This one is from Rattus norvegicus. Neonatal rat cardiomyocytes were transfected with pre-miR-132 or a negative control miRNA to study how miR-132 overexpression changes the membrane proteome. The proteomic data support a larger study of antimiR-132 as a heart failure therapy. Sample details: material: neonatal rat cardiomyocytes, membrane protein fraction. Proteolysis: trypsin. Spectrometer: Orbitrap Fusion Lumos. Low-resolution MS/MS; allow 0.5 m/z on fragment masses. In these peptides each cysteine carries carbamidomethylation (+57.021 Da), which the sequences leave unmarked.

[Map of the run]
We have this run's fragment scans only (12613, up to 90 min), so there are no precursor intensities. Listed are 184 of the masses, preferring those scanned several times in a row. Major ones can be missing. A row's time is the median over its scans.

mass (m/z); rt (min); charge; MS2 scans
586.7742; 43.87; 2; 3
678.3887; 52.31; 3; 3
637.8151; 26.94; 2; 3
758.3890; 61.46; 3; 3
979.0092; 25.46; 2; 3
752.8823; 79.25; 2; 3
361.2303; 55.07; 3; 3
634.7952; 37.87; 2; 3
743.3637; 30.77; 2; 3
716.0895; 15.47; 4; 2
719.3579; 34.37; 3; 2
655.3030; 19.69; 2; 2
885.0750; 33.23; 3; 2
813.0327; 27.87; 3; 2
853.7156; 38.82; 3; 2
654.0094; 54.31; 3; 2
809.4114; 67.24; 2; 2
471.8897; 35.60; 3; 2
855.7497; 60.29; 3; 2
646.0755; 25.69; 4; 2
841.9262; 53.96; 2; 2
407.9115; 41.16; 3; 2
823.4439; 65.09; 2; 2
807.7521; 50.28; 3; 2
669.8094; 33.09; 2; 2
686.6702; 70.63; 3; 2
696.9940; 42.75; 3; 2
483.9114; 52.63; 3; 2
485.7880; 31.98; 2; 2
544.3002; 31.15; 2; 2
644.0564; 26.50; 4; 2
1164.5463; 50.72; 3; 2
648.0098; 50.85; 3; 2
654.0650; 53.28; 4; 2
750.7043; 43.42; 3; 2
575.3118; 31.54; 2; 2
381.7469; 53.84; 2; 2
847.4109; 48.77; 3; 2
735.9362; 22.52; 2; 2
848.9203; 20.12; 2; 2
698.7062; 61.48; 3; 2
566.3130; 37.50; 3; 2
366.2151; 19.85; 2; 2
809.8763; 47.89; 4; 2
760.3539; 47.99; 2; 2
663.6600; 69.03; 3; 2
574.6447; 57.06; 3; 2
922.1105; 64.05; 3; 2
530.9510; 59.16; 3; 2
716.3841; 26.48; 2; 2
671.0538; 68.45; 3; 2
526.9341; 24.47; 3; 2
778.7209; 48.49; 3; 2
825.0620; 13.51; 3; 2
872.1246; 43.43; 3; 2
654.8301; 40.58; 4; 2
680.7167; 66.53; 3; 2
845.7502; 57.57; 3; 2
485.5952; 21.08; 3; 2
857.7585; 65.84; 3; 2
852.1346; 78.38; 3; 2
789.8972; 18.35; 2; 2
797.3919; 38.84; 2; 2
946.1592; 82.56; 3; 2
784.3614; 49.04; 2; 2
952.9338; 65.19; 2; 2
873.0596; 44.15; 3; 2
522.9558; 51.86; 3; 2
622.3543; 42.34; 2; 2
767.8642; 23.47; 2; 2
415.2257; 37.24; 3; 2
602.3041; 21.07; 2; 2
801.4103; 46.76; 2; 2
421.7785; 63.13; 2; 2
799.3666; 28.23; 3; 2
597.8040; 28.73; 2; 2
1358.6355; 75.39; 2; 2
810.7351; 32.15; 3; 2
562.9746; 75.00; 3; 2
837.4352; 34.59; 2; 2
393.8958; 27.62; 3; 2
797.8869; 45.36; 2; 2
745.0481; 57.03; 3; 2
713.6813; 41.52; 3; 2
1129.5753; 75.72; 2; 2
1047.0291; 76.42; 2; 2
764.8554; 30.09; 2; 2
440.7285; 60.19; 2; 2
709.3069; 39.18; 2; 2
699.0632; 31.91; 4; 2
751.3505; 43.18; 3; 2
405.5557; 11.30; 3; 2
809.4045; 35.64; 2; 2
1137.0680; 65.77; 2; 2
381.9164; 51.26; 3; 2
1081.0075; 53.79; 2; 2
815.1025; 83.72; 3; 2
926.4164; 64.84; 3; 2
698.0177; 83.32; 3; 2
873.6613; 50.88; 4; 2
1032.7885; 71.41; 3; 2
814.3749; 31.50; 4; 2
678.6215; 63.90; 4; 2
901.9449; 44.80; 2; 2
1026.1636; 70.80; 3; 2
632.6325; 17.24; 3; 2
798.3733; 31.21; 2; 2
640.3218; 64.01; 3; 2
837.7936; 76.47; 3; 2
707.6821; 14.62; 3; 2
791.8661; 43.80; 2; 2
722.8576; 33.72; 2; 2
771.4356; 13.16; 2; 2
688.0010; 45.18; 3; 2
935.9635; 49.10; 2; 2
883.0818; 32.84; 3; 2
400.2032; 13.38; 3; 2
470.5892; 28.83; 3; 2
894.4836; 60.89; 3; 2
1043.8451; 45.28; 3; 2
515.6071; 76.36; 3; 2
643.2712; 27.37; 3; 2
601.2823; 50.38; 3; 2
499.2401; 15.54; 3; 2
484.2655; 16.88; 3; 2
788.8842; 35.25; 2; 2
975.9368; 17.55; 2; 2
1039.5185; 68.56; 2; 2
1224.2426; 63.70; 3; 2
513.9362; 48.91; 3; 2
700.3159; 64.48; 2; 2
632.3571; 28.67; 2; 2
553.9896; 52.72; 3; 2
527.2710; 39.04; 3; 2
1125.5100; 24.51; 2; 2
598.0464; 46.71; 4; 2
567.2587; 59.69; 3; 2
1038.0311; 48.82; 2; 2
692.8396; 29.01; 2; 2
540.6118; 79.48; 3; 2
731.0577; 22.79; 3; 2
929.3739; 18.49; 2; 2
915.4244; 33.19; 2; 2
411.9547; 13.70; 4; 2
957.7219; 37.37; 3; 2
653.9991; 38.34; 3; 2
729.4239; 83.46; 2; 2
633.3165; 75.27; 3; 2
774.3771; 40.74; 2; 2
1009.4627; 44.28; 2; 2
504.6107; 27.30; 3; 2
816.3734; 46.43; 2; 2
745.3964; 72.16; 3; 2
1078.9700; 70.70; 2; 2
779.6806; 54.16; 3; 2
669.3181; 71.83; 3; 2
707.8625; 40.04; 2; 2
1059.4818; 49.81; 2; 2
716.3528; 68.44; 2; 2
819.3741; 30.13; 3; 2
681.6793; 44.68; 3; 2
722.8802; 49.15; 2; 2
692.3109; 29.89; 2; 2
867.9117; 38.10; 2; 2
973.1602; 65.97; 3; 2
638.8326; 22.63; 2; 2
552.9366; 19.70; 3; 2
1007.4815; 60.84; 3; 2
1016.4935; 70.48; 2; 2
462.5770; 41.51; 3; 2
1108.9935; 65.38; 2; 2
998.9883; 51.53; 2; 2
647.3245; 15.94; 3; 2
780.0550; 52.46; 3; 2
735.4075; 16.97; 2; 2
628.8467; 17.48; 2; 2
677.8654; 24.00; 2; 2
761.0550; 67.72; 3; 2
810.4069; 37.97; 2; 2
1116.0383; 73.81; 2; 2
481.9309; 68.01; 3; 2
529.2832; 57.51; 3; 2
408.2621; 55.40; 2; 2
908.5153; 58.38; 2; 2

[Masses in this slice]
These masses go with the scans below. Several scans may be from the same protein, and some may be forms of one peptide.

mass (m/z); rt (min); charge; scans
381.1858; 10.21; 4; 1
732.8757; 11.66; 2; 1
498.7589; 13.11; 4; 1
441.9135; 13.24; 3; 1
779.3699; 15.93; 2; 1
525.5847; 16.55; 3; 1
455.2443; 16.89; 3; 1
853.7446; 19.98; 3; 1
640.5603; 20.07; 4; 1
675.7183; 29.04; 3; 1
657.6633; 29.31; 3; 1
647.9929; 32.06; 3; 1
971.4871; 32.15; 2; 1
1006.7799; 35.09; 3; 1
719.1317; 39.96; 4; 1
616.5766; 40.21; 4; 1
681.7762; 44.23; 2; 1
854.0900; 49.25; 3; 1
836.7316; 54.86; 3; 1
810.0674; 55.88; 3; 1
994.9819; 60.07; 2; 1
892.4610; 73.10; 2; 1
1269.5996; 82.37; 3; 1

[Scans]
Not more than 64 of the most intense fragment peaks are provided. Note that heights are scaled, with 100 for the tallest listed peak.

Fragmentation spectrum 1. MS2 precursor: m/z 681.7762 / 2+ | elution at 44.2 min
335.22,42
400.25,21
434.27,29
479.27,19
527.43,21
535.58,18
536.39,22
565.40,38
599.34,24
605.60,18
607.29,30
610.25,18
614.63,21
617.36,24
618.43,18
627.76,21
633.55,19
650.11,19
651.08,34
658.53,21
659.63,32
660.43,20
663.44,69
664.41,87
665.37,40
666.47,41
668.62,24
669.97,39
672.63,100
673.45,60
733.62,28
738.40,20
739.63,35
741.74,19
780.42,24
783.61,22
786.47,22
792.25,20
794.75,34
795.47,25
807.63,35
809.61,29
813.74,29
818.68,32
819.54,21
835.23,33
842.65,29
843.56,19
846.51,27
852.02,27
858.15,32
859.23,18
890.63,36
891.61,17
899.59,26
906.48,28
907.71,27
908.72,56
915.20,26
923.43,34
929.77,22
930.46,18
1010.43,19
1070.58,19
Match: EYFNEDMVCR
Chance of being right: 0.99
Other possibilities: none in contention
Peaks accounted for:
335.22: y2
434.27: y3
565.40: y4
617.36: y9^2
672.63: prec-H2O^2
780.42: b6-H2O
923.43: y7
1010.43: b8-H2O
1070.58: y8

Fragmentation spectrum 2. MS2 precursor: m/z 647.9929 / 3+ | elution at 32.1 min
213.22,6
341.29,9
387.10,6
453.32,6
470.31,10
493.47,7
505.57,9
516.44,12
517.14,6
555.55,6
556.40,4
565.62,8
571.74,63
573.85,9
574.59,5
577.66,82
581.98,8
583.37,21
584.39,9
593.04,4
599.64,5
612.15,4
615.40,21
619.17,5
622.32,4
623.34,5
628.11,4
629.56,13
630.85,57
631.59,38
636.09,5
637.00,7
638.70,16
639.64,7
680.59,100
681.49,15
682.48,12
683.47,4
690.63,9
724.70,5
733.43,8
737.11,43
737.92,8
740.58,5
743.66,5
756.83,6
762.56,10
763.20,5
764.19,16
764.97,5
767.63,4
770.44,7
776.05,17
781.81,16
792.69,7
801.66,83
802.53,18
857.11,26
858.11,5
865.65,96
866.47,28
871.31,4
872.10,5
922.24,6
Match: VLQELVNDGSDDRPAGTR
Chance of being right: 0.99
Other possibilities: none in contention
Peaks accounted for:
213.22: b2
341.29: b3
453.32: b4-NH3
470.31: b4
516.44: y10^2
573.85: y11^2
577.66: y16^3
583.37: b5
584.39: b5 13C
615.40: y17^3
630.85: y12^2
680.59: y13^2
737.11: y14^2
801.66: y15^2
865.65: y16^2
922.24: y17^2

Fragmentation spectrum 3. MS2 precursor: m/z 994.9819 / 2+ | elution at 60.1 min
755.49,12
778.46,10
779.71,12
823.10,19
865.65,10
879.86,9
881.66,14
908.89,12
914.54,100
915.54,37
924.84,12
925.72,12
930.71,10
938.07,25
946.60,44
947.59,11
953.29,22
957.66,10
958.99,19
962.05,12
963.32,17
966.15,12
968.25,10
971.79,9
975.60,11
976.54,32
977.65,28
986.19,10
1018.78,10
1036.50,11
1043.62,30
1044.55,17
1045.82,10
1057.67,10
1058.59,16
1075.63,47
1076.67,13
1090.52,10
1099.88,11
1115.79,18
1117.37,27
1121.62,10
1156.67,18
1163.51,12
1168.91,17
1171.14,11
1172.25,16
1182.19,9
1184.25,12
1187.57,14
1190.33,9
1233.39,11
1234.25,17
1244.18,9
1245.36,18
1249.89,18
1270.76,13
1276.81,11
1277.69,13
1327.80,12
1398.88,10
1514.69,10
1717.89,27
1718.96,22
Match: VQFTDAGNLEPETSLDPR
Chance of being right: 0.99
Other possibilities: none in contention
Peaks accounted for:
881.66: y16^2
914.54: y8
915.54: y8 13C
946.60: b9
947.59: b9 13C
986.19: prec-H2O^2
1043.62: y9
1044.55: y9 13C
1057.67: b10-H2O
1058.59: b10-NH3
1075.63: b10
1076.67: b10 13C
1156.67: y10
1270.76: y11
1327.80: y12
1398.88: y13
1717.89: b16
1718.96: b16 13C

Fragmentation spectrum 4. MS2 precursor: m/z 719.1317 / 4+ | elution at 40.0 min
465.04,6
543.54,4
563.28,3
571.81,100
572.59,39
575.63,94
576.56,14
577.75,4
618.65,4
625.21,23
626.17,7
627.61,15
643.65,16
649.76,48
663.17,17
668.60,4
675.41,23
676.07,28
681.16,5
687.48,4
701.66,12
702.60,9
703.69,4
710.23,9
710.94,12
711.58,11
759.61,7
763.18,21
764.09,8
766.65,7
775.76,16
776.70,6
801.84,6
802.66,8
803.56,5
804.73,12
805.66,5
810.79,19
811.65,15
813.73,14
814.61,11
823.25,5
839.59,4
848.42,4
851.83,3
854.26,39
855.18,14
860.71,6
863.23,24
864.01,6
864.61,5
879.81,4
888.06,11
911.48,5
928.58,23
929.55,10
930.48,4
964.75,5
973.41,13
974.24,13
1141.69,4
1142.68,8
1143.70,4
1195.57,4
Match: AAETAKDIQPEVAEATVPGRPGAELQPK
Chance of being right: 0.99
Other possibilities: none in contention
Peaks accounted for:
575.63: y11^2
625.21: y12^2
627.61: b12^2
649.76: y19^3
663.17: b13^2
687.48: b7
710.94: y14^2
763.18: b15^2
775.76: y15^2
804.73: b16-H2O^2
813.73: b16^2
839.59: y8
854.26: b17-H2O^2
860.71: y17^2
863.23: b17^2
928.58: b9
929.55: b9 13C
973.41: y19^2

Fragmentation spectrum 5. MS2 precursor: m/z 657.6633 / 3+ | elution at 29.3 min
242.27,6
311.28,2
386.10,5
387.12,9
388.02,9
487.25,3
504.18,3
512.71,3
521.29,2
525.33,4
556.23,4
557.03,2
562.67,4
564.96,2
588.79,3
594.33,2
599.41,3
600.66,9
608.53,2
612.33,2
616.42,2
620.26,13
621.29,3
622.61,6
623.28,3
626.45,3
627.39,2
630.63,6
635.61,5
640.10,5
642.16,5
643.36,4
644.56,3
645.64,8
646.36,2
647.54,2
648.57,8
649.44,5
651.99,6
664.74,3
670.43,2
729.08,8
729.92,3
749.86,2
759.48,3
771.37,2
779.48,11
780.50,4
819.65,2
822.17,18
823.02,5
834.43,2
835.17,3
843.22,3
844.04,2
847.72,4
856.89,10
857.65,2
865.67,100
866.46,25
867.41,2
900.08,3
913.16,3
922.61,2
Match: LKSGETTTEEEIKAFCK
Chance of being right: 0.99
Other possibilities: none in contention
Peaks accounted for:
242.27: b2
311.28: b3-H2O
525.33: y4
616.42: b6
620.26: y16^3
729.08: y12^2
822.17: y14^2
856.89: y15-H2O^2 or y15-NH3^2
865.67: y15^2

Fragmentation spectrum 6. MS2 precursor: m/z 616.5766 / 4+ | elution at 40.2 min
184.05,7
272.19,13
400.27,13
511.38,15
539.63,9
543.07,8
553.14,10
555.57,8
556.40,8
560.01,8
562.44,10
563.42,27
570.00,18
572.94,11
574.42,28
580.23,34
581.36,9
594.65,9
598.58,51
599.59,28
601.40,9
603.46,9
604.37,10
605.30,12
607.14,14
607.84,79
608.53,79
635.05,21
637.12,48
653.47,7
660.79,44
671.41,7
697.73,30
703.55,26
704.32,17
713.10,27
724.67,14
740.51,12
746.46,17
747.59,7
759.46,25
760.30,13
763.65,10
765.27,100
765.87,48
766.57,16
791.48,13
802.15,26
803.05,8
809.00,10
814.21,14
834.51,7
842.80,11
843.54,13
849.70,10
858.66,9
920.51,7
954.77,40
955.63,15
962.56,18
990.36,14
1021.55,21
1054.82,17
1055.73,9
Match: AVGQEAPLATTGVGTEDKAELHLR
Chance of being right: 0.99
Other possibilities: none in contention
Peaks accounted for:
543.07: y15^3
556.40: b6
598.58: b13^2
635.05: y11^2
637.12: y18^3
653.47: b7
660.79: y19^3
713.10: y13^2
763.65: y14^2
765.27: y22^3
766.57: b8
814.21: y15^2
849.70: y16^2
920.51: b10-H2O
954.77: y18^2
990.36: y19^2
1021.55: b11-H2O
1054.82: y20^2

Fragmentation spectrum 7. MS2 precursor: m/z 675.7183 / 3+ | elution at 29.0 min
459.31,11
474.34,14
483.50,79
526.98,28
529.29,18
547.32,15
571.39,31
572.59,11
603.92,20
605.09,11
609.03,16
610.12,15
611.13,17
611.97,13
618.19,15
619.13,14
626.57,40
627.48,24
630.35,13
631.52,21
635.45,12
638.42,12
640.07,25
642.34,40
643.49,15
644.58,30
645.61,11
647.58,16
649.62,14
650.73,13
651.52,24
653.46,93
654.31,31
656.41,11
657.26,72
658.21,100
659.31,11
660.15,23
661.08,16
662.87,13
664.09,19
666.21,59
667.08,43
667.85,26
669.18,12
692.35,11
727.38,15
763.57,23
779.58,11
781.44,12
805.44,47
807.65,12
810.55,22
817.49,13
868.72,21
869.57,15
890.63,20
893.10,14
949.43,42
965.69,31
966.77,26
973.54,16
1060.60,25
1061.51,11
Match: KLEEGGPVYSPPAQVVVKK
Chance of being right: 0.99
Other possibilities: none in contention
Peaks accounted for:
483.50: y9^2
526.98: y10^2
658.21: y12^2
727.38: b14^2
763.57: y15^2
810.55: b8
868.72: y8
869.57: y8 13C
949.43: y18^2
965.69: y9
973.54: b9
1060.60: b10
1061.51: b10 13C

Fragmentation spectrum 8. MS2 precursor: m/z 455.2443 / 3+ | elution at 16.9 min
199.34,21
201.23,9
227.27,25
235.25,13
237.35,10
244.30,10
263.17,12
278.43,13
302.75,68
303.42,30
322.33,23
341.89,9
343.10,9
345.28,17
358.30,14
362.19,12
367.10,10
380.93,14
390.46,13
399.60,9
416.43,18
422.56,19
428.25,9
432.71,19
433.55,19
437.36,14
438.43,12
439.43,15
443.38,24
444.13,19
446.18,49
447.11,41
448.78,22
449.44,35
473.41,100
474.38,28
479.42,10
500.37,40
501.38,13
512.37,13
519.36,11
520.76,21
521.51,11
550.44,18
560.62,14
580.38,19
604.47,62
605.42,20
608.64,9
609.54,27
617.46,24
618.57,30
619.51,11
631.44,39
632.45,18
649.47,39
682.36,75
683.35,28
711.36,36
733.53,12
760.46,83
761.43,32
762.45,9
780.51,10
Match: LRTEMEMGLRK
Chance of being right: 0.99
Other possibilities: none in contention
Peaks accounted for:
302.75: y5^2
380.93: b6^2
416.43: y3
446.18: b7^2
449.44: prec-H2O^3
473.41: y4
474.38: y4 13C
500.37: b4
501.38: b4 13C
604.47: y5
605.42: y5 13C
609.54: b10^2
631.44: b5
632.45: b5 13C
733.53: y6
760.46: b6
761.43: b6 13C

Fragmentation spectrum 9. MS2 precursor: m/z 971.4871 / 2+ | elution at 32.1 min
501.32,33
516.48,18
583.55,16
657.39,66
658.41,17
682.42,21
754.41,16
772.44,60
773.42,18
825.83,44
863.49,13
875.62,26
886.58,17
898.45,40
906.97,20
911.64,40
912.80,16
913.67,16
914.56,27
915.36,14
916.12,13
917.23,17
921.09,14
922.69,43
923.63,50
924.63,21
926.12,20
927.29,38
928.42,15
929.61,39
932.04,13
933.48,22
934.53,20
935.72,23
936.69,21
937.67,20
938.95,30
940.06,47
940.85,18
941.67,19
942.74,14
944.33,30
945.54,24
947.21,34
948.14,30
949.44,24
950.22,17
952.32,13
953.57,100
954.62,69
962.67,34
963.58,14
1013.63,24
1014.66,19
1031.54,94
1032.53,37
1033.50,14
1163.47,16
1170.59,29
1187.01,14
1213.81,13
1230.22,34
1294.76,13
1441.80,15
Match: VLQELVNDGSDDRPAGTR
Chance of being right: 0.90
Other possibilities: none in contention
Peaks accounted for:
501.32: y5
516.48: y10^2
657.39: y6
658.41: y6 13C
682.42: b6
754.41: y7-H2O
772.44: y7
773.42: y7 13C
911.64: b8
912.80: b8 13C
962.67: prec-H2O^2
1031.54: y10
1032.53: y10 13C
1170.59: b11
1441.80: b13

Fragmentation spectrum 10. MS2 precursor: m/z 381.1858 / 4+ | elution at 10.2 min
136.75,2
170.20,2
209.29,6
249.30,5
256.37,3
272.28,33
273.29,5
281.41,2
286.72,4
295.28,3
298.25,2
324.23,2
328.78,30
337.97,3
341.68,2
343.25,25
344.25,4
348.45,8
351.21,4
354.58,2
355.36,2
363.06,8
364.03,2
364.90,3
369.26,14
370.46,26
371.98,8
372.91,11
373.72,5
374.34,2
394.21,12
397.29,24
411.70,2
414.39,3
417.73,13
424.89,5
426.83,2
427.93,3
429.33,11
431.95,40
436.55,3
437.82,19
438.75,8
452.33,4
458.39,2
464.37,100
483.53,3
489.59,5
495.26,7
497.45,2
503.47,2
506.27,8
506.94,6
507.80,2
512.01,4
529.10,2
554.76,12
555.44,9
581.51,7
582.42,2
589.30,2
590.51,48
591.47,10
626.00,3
Match: MLHDNRDEPAAPR
Chance of being right: 0.98
Other possibilities: none in contention
Peaks accounted for:
272.28: y2
343.25: y3
369.26: y7-H2O^2
370.46: b9^3
394.21: b10^3
397.29: y4-NH3
414.39: y4
417.73: b11^3
464.37: y12^3
554.76: b9^2
590.51: b10^2

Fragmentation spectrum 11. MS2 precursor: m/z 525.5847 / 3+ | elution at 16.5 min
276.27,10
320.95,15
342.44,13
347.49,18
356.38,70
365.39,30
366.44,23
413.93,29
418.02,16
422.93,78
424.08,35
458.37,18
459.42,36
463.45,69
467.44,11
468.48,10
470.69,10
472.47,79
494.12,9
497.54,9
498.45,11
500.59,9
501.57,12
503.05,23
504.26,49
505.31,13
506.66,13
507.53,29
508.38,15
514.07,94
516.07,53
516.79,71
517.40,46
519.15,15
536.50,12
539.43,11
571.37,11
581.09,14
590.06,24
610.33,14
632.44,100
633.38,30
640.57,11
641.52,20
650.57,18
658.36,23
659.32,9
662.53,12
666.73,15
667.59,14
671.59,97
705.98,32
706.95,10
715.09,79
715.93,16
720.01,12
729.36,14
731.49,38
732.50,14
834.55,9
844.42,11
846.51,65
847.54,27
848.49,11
Match: GGRGDAGSADVQDLEK
Chance of being right: 0.99
Other possibilities: none in contention
Peaks accounted for:
276.27: y2
365.39: b9^2
422.93: b10^2
459.42: y8^2
472.47: b11^2
503.05: y9^2
504.26: y4
505.31: y4 13C
536.50: b12^2
571.37: b7
632.44: y5
633.38: y5 13C
650.57: b14^2
658.36: b8
659.32: b8 13C
715.09: b15^2
729.36: b9
731.49: y6
732.50: y6 13C
844.42: b10
846.51: y7
847.54: y7 13C

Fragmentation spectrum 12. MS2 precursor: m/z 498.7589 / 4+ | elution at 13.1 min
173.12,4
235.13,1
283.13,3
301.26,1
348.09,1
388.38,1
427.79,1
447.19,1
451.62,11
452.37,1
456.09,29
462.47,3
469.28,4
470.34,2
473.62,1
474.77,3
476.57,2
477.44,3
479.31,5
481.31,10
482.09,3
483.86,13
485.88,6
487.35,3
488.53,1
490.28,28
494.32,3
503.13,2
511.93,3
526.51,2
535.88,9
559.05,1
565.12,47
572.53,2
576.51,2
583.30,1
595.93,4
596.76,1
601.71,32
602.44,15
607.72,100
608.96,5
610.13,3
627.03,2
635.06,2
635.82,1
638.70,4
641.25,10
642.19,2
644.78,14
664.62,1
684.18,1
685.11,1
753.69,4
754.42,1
Match: ATQSVPKEEVSNNNPHLK
Chance of being right: 0.99
Other possibilities: none in contention
Peaks accounted for:
173.12: b2
283.13: b3-H2O
462.47: y8^2
469.28: b5-H2O
485.88: b9^2
487.35: b5
494.32: y4
511.93: y9^2
565.12: y15^3
607.72: y16^3
641.25: y17^3 or y11^2
753.69: y13^2

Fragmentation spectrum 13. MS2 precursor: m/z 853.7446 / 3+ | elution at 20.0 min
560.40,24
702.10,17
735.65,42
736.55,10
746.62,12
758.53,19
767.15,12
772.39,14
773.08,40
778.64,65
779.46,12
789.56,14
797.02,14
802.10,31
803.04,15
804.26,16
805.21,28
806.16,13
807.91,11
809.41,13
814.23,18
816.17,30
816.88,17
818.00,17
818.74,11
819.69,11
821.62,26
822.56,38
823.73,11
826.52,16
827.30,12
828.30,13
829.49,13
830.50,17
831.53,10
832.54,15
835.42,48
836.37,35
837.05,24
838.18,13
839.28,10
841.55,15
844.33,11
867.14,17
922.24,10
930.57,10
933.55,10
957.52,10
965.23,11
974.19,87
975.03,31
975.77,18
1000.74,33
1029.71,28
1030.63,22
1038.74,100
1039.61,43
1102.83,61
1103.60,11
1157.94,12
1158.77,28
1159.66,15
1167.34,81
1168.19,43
Match: LIEKESQESLRSPEEEDQEAGR
Chance of being right: 0.99
Other possibilities: none in contention
Peaks accounted for:
560.40: y5
702.10: y12^2
735.65: y19^3
758.53: y13^2
778.64: y20^3
802.10: y14^2
804.26: y7
814.23: b14^2
828.30: b7
930.57: y16^2
933.55: y8
957.52: b8
974.19: y17^2
1000.74: b17^2
1038.74: y18^2
1102.83: y19^2
1167.34: y20^2

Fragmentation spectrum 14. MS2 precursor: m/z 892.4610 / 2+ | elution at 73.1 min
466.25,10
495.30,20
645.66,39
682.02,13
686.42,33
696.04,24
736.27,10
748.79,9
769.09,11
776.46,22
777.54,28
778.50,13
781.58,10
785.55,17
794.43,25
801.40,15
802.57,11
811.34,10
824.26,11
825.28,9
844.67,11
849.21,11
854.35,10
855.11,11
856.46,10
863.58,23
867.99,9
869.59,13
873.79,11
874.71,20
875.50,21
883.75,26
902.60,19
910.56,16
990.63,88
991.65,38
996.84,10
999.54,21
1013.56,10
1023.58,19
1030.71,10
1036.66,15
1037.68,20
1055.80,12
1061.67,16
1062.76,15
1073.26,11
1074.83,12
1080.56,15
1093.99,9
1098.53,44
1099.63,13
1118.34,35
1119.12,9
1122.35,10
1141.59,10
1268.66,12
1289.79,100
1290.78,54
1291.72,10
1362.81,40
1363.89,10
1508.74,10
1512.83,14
Match: TGLELEQEVVGLEDPR
Chance of being right: 0.65
Other possibilities: VMYTPMAPGNYLISVK (0.20); another sequence or form (0.15)
The fragments do not clearly separate these candidates.
Fragments explained for the first candidate:
686.42: y6
785.55: y7
883.75: prec-H2O^2
999.54: b9
1013.56: y9
1080.56: b10-H2O
1098.53: b10
1099.63: b10 13C
1141.59: y10
1268.66: b12
1512.83: y13 or b14

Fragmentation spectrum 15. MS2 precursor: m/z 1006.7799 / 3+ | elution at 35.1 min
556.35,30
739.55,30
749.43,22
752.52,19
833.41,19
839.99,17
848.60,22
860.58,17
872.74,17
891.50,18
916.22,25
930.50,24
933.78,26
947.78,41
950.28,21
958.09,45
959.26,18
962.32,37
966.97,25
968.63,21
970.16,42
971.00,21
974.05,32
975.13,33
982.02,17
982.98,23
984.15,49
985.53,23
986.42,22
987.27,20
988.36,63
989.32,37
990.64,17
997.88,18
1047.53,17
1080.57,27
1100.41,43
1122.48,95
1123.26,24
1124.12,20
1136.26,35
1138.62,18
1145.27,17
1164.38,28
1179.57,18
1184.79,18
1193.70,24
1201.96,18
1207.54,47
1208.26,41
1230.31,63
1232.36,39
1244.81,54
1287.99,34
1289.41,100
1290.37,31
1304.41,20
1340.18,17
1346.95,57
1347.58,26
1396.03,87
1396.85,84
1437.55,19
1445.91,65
Match: KVVDYSQFQESDDADEDYGRDSGPPAK
Chance of being right: 0.90
Other possibilities: none in contention
Peaks accounted for:
556.35: y6
739.55: y14^2
962.32: y18^2
1047.53: y10
1100.41: y20^2
1164.38: y21^2
1207.54: y22^2
1232.36: b21^2
1289.41: y23^2
1304.41: b23^2
1346.95: y24^2
1396.03: y25^2
1445.91: y26^2

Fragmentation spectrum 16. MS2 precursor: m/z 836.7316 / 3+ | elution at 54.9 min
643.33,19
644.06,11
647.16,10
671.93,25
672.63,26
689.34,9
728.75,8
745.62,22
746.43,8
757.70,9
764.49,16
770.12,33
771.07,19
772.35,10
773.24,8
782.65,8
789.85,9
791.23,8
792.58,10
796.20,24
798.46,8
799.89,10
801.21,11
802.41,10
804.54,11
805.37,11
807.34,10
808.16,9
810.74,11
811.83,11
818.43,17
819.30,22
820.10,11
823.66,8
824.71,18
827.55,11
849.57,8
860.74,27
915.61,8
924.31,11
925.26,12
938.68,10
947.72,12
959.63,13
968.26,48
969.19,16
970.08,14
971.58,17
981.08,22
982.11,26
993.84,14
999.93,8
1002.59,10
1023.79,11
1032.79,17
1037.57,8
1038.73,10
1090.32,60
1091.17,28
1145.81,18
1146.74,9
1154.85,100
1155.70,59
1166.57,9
Match: SLEDESQETFGPLEKENAESLR
Chance of being right: 0.99
Other possibilities: none in contention
Peaks accounted for:
643.33: y11^2 or b6-H2O
671.93: y12^2
689.34: y6
745.62: y13^2
770.12: y20^3
796.20: y14^2
818.43: y7
860.74: y15^2
968.26: y17^2
1032.79: y18^2
1090.32: y19^2
1154.85: y20^2
1166.57: b10

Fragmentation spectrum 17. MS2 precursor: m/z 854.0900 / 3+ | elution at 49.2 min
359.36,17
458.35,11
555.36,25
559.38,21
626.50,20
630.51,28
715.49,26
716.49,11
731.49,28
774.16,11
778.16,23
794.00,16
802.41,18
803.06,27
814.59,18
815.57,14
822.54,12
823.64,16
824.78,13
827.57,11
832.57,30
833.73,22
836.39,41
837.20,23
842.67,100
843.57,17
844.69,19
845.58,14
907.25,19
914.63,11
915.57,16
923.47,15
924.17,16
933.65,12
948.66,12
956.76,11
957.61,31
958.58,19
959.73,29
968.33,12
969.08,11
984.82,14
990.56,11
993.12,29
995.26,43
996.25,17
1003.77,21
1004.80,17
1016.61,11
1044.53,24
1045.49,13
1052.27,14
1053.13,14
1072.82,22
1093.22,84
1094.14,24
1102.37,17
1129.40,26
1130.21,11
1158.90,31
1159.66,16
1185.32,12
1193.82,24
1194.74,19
Match: SLQKENQEPLGYEEAEGQILER
Chance of being right: 0.90
Other possibilities: none in contention
Peaks accounted for:
715.49: y6
716.49: y6 13C
802.41: y14^2
823.64: b14^2
844.69: y7
915.57: y8
923.47: b16^2
957.61: b8
958.58: b8 13C
1044.53: y9
1045.49: y9 13C
1072.82: b19^2
1129.40: b20^2
1193.82: b21^2

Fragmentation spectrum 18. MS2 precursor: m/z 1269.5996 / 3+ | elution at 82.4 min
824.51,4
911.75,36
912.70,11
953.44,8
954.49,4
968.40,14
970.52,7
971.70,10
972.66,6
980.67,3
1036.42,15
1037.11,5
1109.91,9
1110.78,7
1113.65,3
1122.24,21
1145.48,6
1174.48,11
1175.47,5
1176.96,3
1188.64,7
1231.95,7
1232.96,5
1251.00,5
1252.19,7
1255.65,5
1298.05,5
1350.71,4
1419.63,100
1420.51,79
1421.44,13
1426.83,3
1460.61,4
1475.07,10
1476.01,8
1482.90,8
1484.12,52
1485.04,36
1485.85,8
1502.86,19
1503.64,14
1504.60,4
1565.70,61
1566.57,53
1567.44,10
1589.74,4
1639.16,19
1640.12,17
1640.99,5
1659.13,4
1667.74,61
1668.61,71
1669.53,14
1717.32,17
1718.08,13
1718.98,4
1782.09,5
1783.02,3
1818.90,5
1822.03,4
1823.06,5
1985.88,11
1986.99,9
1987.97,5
Match: MNEVGFYEPFMDEPSVIPNKPYTEEELVEFVK
Chance of being right: 0.90
Other possibilities: none in contention
Peaks accounted for:
911.75: y15^2
953.44: b8-NH3
954.49: b8-NH3 13C
968.40: y16^2
970.52: b8
1109.91: y19^2
1174.48: y20^2
1231.95: y21^2
1419.63: y24^2
1460.61: b12
1475.07: y25-H2O^2 or y25-NH3^2
1482.90: y12
1484.12: y25^2
1565.70: y26^2
1589.74: b13
1639.16: y27^2
1667.74: y28^2
1668.61: b14-H2O
1669.53: b14-H2O 13C
1717.32: y29^2
1985.88: b17
1986.99: b17 13C

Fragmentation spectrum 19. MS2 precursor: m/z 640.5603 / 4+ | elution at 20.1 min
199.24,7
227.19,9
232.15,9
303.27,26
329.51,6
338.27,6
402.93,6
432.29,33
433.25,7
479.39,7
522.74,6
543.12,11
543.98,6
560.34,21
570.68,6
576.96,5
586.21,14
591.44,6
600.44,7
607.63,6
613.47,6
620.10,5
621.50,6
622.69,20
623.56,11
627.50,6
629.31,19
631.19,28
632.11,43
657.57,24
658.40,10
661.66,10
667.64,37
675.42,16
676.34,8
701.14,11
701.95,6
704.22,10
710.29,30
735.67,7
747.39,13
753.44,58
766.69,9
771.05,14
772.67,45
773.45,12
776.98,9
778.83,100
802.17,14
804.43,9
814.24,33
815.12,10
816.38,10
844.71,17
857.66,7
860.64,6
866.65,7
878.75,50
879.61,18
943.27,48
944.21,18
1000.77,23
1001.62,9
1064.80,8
Same neutral mass as scan 13, at another charge and at about the same time. The peaks in common include scan 13's b14^2, b17^2, y5, y7, y14^2, y19^3 and y20^3.
Match: LIEKESQESLRSPEEEDQEAGR
Chance of being right: 0.99
Other possibilities: none in contention
Peaks accounted for:
199.24: a2
227.19: b2
232.15: y2
303.27: y3
402.93: y7^2
432.29: y4
433.25: y4 13C
479.39: b8^2
543.12: b14^3 or y5-NH3
560.34: y5
586.21: b15^3
613.47: b5
629.31: b16^3
657.57: b11^2
667.64: b17^3
675.42: y6
676.34: y6 13C
701.14: b12^2
710.29: b18^3
735.67: y19^3
753.44: b19^3
776.98: b20^3
778.83: y20^3
802.17: y14^2
804.43: y7
814.24: b14^2
816.38: y21^3
866.65: y15^2
878.75: b15^2
943.27: b16^2
1000.77: b17^2
1064.80: b18^2

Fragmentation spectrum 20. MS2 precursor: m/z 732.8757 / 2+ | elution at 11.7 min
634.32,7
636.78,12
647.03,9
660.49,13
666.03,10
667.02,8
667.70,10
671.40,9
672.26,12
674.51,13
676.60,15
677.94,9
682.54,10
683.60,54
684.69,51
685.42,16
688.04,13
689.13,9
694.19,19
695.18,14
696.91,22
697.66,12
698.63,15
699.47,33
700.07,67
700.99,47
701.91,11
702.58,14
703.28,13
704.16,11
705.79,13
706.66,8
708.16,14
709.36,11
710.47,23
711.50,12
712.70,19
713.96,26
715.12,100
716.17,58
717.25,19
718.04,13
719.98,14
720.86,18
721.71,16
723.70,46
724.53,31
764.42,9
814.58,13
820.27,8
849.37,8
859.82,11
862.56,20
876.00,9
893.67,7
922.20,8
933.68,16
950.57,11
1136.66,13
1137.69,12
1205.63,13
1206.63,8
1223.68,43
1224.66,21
Match: LKSGETTTEEEIK
Chance of being right: 0.99
Other possibilities: none in contention
Peaks accounted for:
699.47: b7-H2O
723.70: prec-H2O^2
849.37: y7
950.57: y8
1136.66: y10
1137.69: y10 13C
1205.63: b11
1223.68: y11
1224.66: y11 13C

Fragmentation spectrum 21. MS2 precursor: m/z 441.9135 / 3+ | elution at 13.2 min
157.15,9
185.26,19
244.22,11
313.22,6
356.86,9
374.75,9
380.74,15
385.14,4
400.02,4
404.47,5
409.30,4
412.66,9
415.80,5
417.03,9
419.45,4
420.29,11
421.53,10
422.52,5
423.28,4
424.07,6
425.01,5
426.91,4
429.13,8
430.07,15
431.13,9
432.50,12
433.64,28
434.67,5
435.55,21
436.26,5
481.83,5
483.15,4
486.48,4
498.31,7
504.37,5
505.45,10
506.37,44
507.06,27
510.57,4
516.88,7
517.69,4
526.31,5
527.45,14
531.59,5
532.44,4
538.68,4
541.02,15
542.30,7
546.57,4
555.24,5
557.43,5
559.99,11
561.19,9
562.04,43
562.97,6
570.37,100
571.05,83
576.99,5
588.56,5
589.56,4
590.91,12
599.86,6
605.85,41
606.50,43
Match: IAQGLEGPGKEPK
Chance of being right: 0.99
Other possibilities: none in contention
Peaks accounted for:
157.15: a2 or b3^2
185.26: b2
244.22: y2
313.22: b3
356.86: y7^2
374.75: b8-H2O^2 or y11-H2O^3
380.74: y11^3
506.37: y10^2
541.02: b11^2
570.37: y11^2
605.85: y12^2

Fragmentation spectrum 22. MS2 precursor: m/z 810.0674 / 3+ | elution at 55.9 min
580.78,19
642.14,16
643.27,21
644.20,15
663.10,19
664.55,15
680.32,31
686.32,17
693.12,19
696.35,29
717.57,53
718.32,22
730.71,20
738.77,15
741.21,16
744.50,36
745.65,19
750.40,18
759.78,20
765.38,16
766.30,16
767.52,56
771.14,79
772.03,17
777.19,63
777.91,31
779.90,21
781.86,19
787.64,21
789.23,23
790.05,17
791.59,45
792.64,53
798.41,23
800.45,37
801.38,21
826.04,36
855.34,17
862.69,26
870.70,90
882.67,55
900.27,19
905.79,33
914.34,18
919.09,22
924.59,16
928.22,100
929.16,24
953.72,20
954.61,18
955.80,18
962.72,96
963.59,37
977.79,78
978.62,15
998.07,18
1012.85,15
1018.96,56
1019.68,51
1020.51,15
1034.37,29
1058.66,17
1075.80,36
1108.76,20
Match: YDLLCLYYHEPVSSDKVAQK
Chance of being right: 0.99
Other possibilities: none in contention
Peaks accounted for:
663.10: y12^2
717.57: y18^3
744.50: y13^2
826.04: y14^2
882.67: y15^2
928.22: b15^2
962.72: y16^2
1018.96: y17^2
1058.66: y10
1075.80: y18^2

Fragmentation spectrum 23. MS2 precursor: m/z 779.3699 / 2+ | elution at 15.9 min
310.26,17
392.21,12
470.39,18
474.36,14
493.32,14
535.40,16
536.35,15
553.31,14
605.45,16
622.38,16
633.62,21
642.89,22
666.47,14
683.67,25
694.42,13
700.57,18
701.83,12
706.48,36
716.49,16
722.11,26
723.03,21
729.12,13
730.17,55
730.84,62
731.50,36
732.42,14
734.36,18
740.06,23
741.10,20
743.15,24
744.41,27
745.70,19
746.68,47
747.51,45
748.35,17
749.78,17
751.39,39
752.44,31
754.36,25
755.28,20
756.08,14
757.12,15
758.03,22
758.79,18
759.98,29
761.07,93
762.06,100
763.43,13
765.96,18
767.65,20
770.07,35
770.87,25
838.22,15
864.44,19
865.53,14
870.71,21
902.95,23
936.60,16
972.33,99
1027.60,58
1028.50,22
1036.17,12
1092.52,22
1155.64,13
Match: TGDEKYIEESTASK
Chance of being right: 0.99
Other possibilities: none in contention
Peaks accounted for:
493.32: y5
622.38: y6
642.89: y11^2
694.42: b6
700.57: y12^2
706.48: b13^2
729.12: y13^2
734.36: y7-NH3
751.39: y7
770.07: prec-H2O^2
864.44: y8
865.53: y8 13C
936.60: b8
1027.60: y9
1028.50: y9 13C
1155.64: y10

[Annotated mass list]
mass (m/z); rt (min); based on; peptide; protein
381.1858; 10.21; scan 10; MLHDNRDEPAAPR; Pdlim3
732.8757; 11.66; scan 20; LKSGETTTEEEIK; Acsf2
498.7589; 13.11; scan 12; ATQSVPKEEVSNNNPHLK; Grpel1
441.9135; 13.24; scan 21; IAQGLEGPGKEPK; Nes
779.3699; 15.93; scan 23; TGDEKYIEESTASK; Letm1
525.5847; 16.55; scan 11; GGRGDAGSADVQDLEK; Srprb
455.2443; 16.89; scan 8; LRTEMEMGLRK; Hk1
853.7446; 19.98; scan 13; LIEKESQESLRSPEEEDQEAGR; Nes
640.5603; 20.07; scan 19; LIEKESQESLRSPEEEDQEAGR; Nes
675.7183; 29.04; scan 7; KLEEGGPVYSPPAQVVVKK; Letm1
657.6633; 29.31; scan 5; LKSGETTTEEEIKAFCK; Acsf2
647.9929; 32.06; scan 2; VLQELVNDGSDDRPAGTR; Pdlim3
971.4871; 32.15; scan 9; VLQELVNDGSDDRPAGTR; Pdlim3
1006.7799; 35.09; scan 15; KVVDYSQFQESDDADEDYGRDSGPPAK; Nucks1
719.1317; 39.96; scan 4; AAETAKDIQPEVAEATVPGRPGAELQPK; Letm1
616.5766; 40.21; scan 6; AVGQEAPLATTGVGTEDKAELHLR; Nes
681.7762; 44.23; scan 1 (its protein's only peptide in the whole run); EYFNEDMVCR; P3h2 (rests on one peptide)
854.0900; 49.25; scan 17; SLQKENQEPLGYEEAEGQILER; a variant or close relative of Nes
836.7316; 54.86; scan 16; SLEDESQETFGPLEKENAESLR; Nes
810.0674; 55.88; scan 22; YDLLCLYYHEPVSSDKVAQK; Casq2
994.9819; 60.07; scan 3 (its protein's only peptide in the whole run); VQFTDAGNLEPETSLDPR; Zw10 (rests on one peptide)
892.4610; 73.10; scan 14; TGLELEQEVVGLEDPR (uncertain); Nes, if the peptide is right
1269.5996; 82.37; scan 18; MNEVGFYEPFMDEPSVIPNKPYTEEELVEFVK; Casq2

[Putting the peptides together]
- Scans 2, 9 and 10: 2 peptides of PDZ and LIM domain protein 3 (Pdlim3, Q66HS7). These scans cover residues 235-247 and 254-271 of its 362 residues.
- Scans 4, 7 and 23: 3 peptides of Mitochondrial proton/calcium exchanger protein (Letm1, Q5XIN6). These scans cover residues 132-150, 486-513 and 592-605 of its 739 residues.
- Scans 5 and 20: 2 peptides of Medium-chain acyl-CoA ligase ACSF2, mitochondrial (Acsf2, Q499N5). These scans cover residues 558-574 of its 615 residues.
- Scans 6, 13, 16, 17, 19 and 21: 5 peptides of Nestin (Nes, P21263) or of its close relatives. Scan 14 may belong here too.
- Scans 18 and 22: 2 peptides of Calsequestrin-2 (Casq2, P51868). These scans cover residues 49-68 and 211-242 of its 413 residues.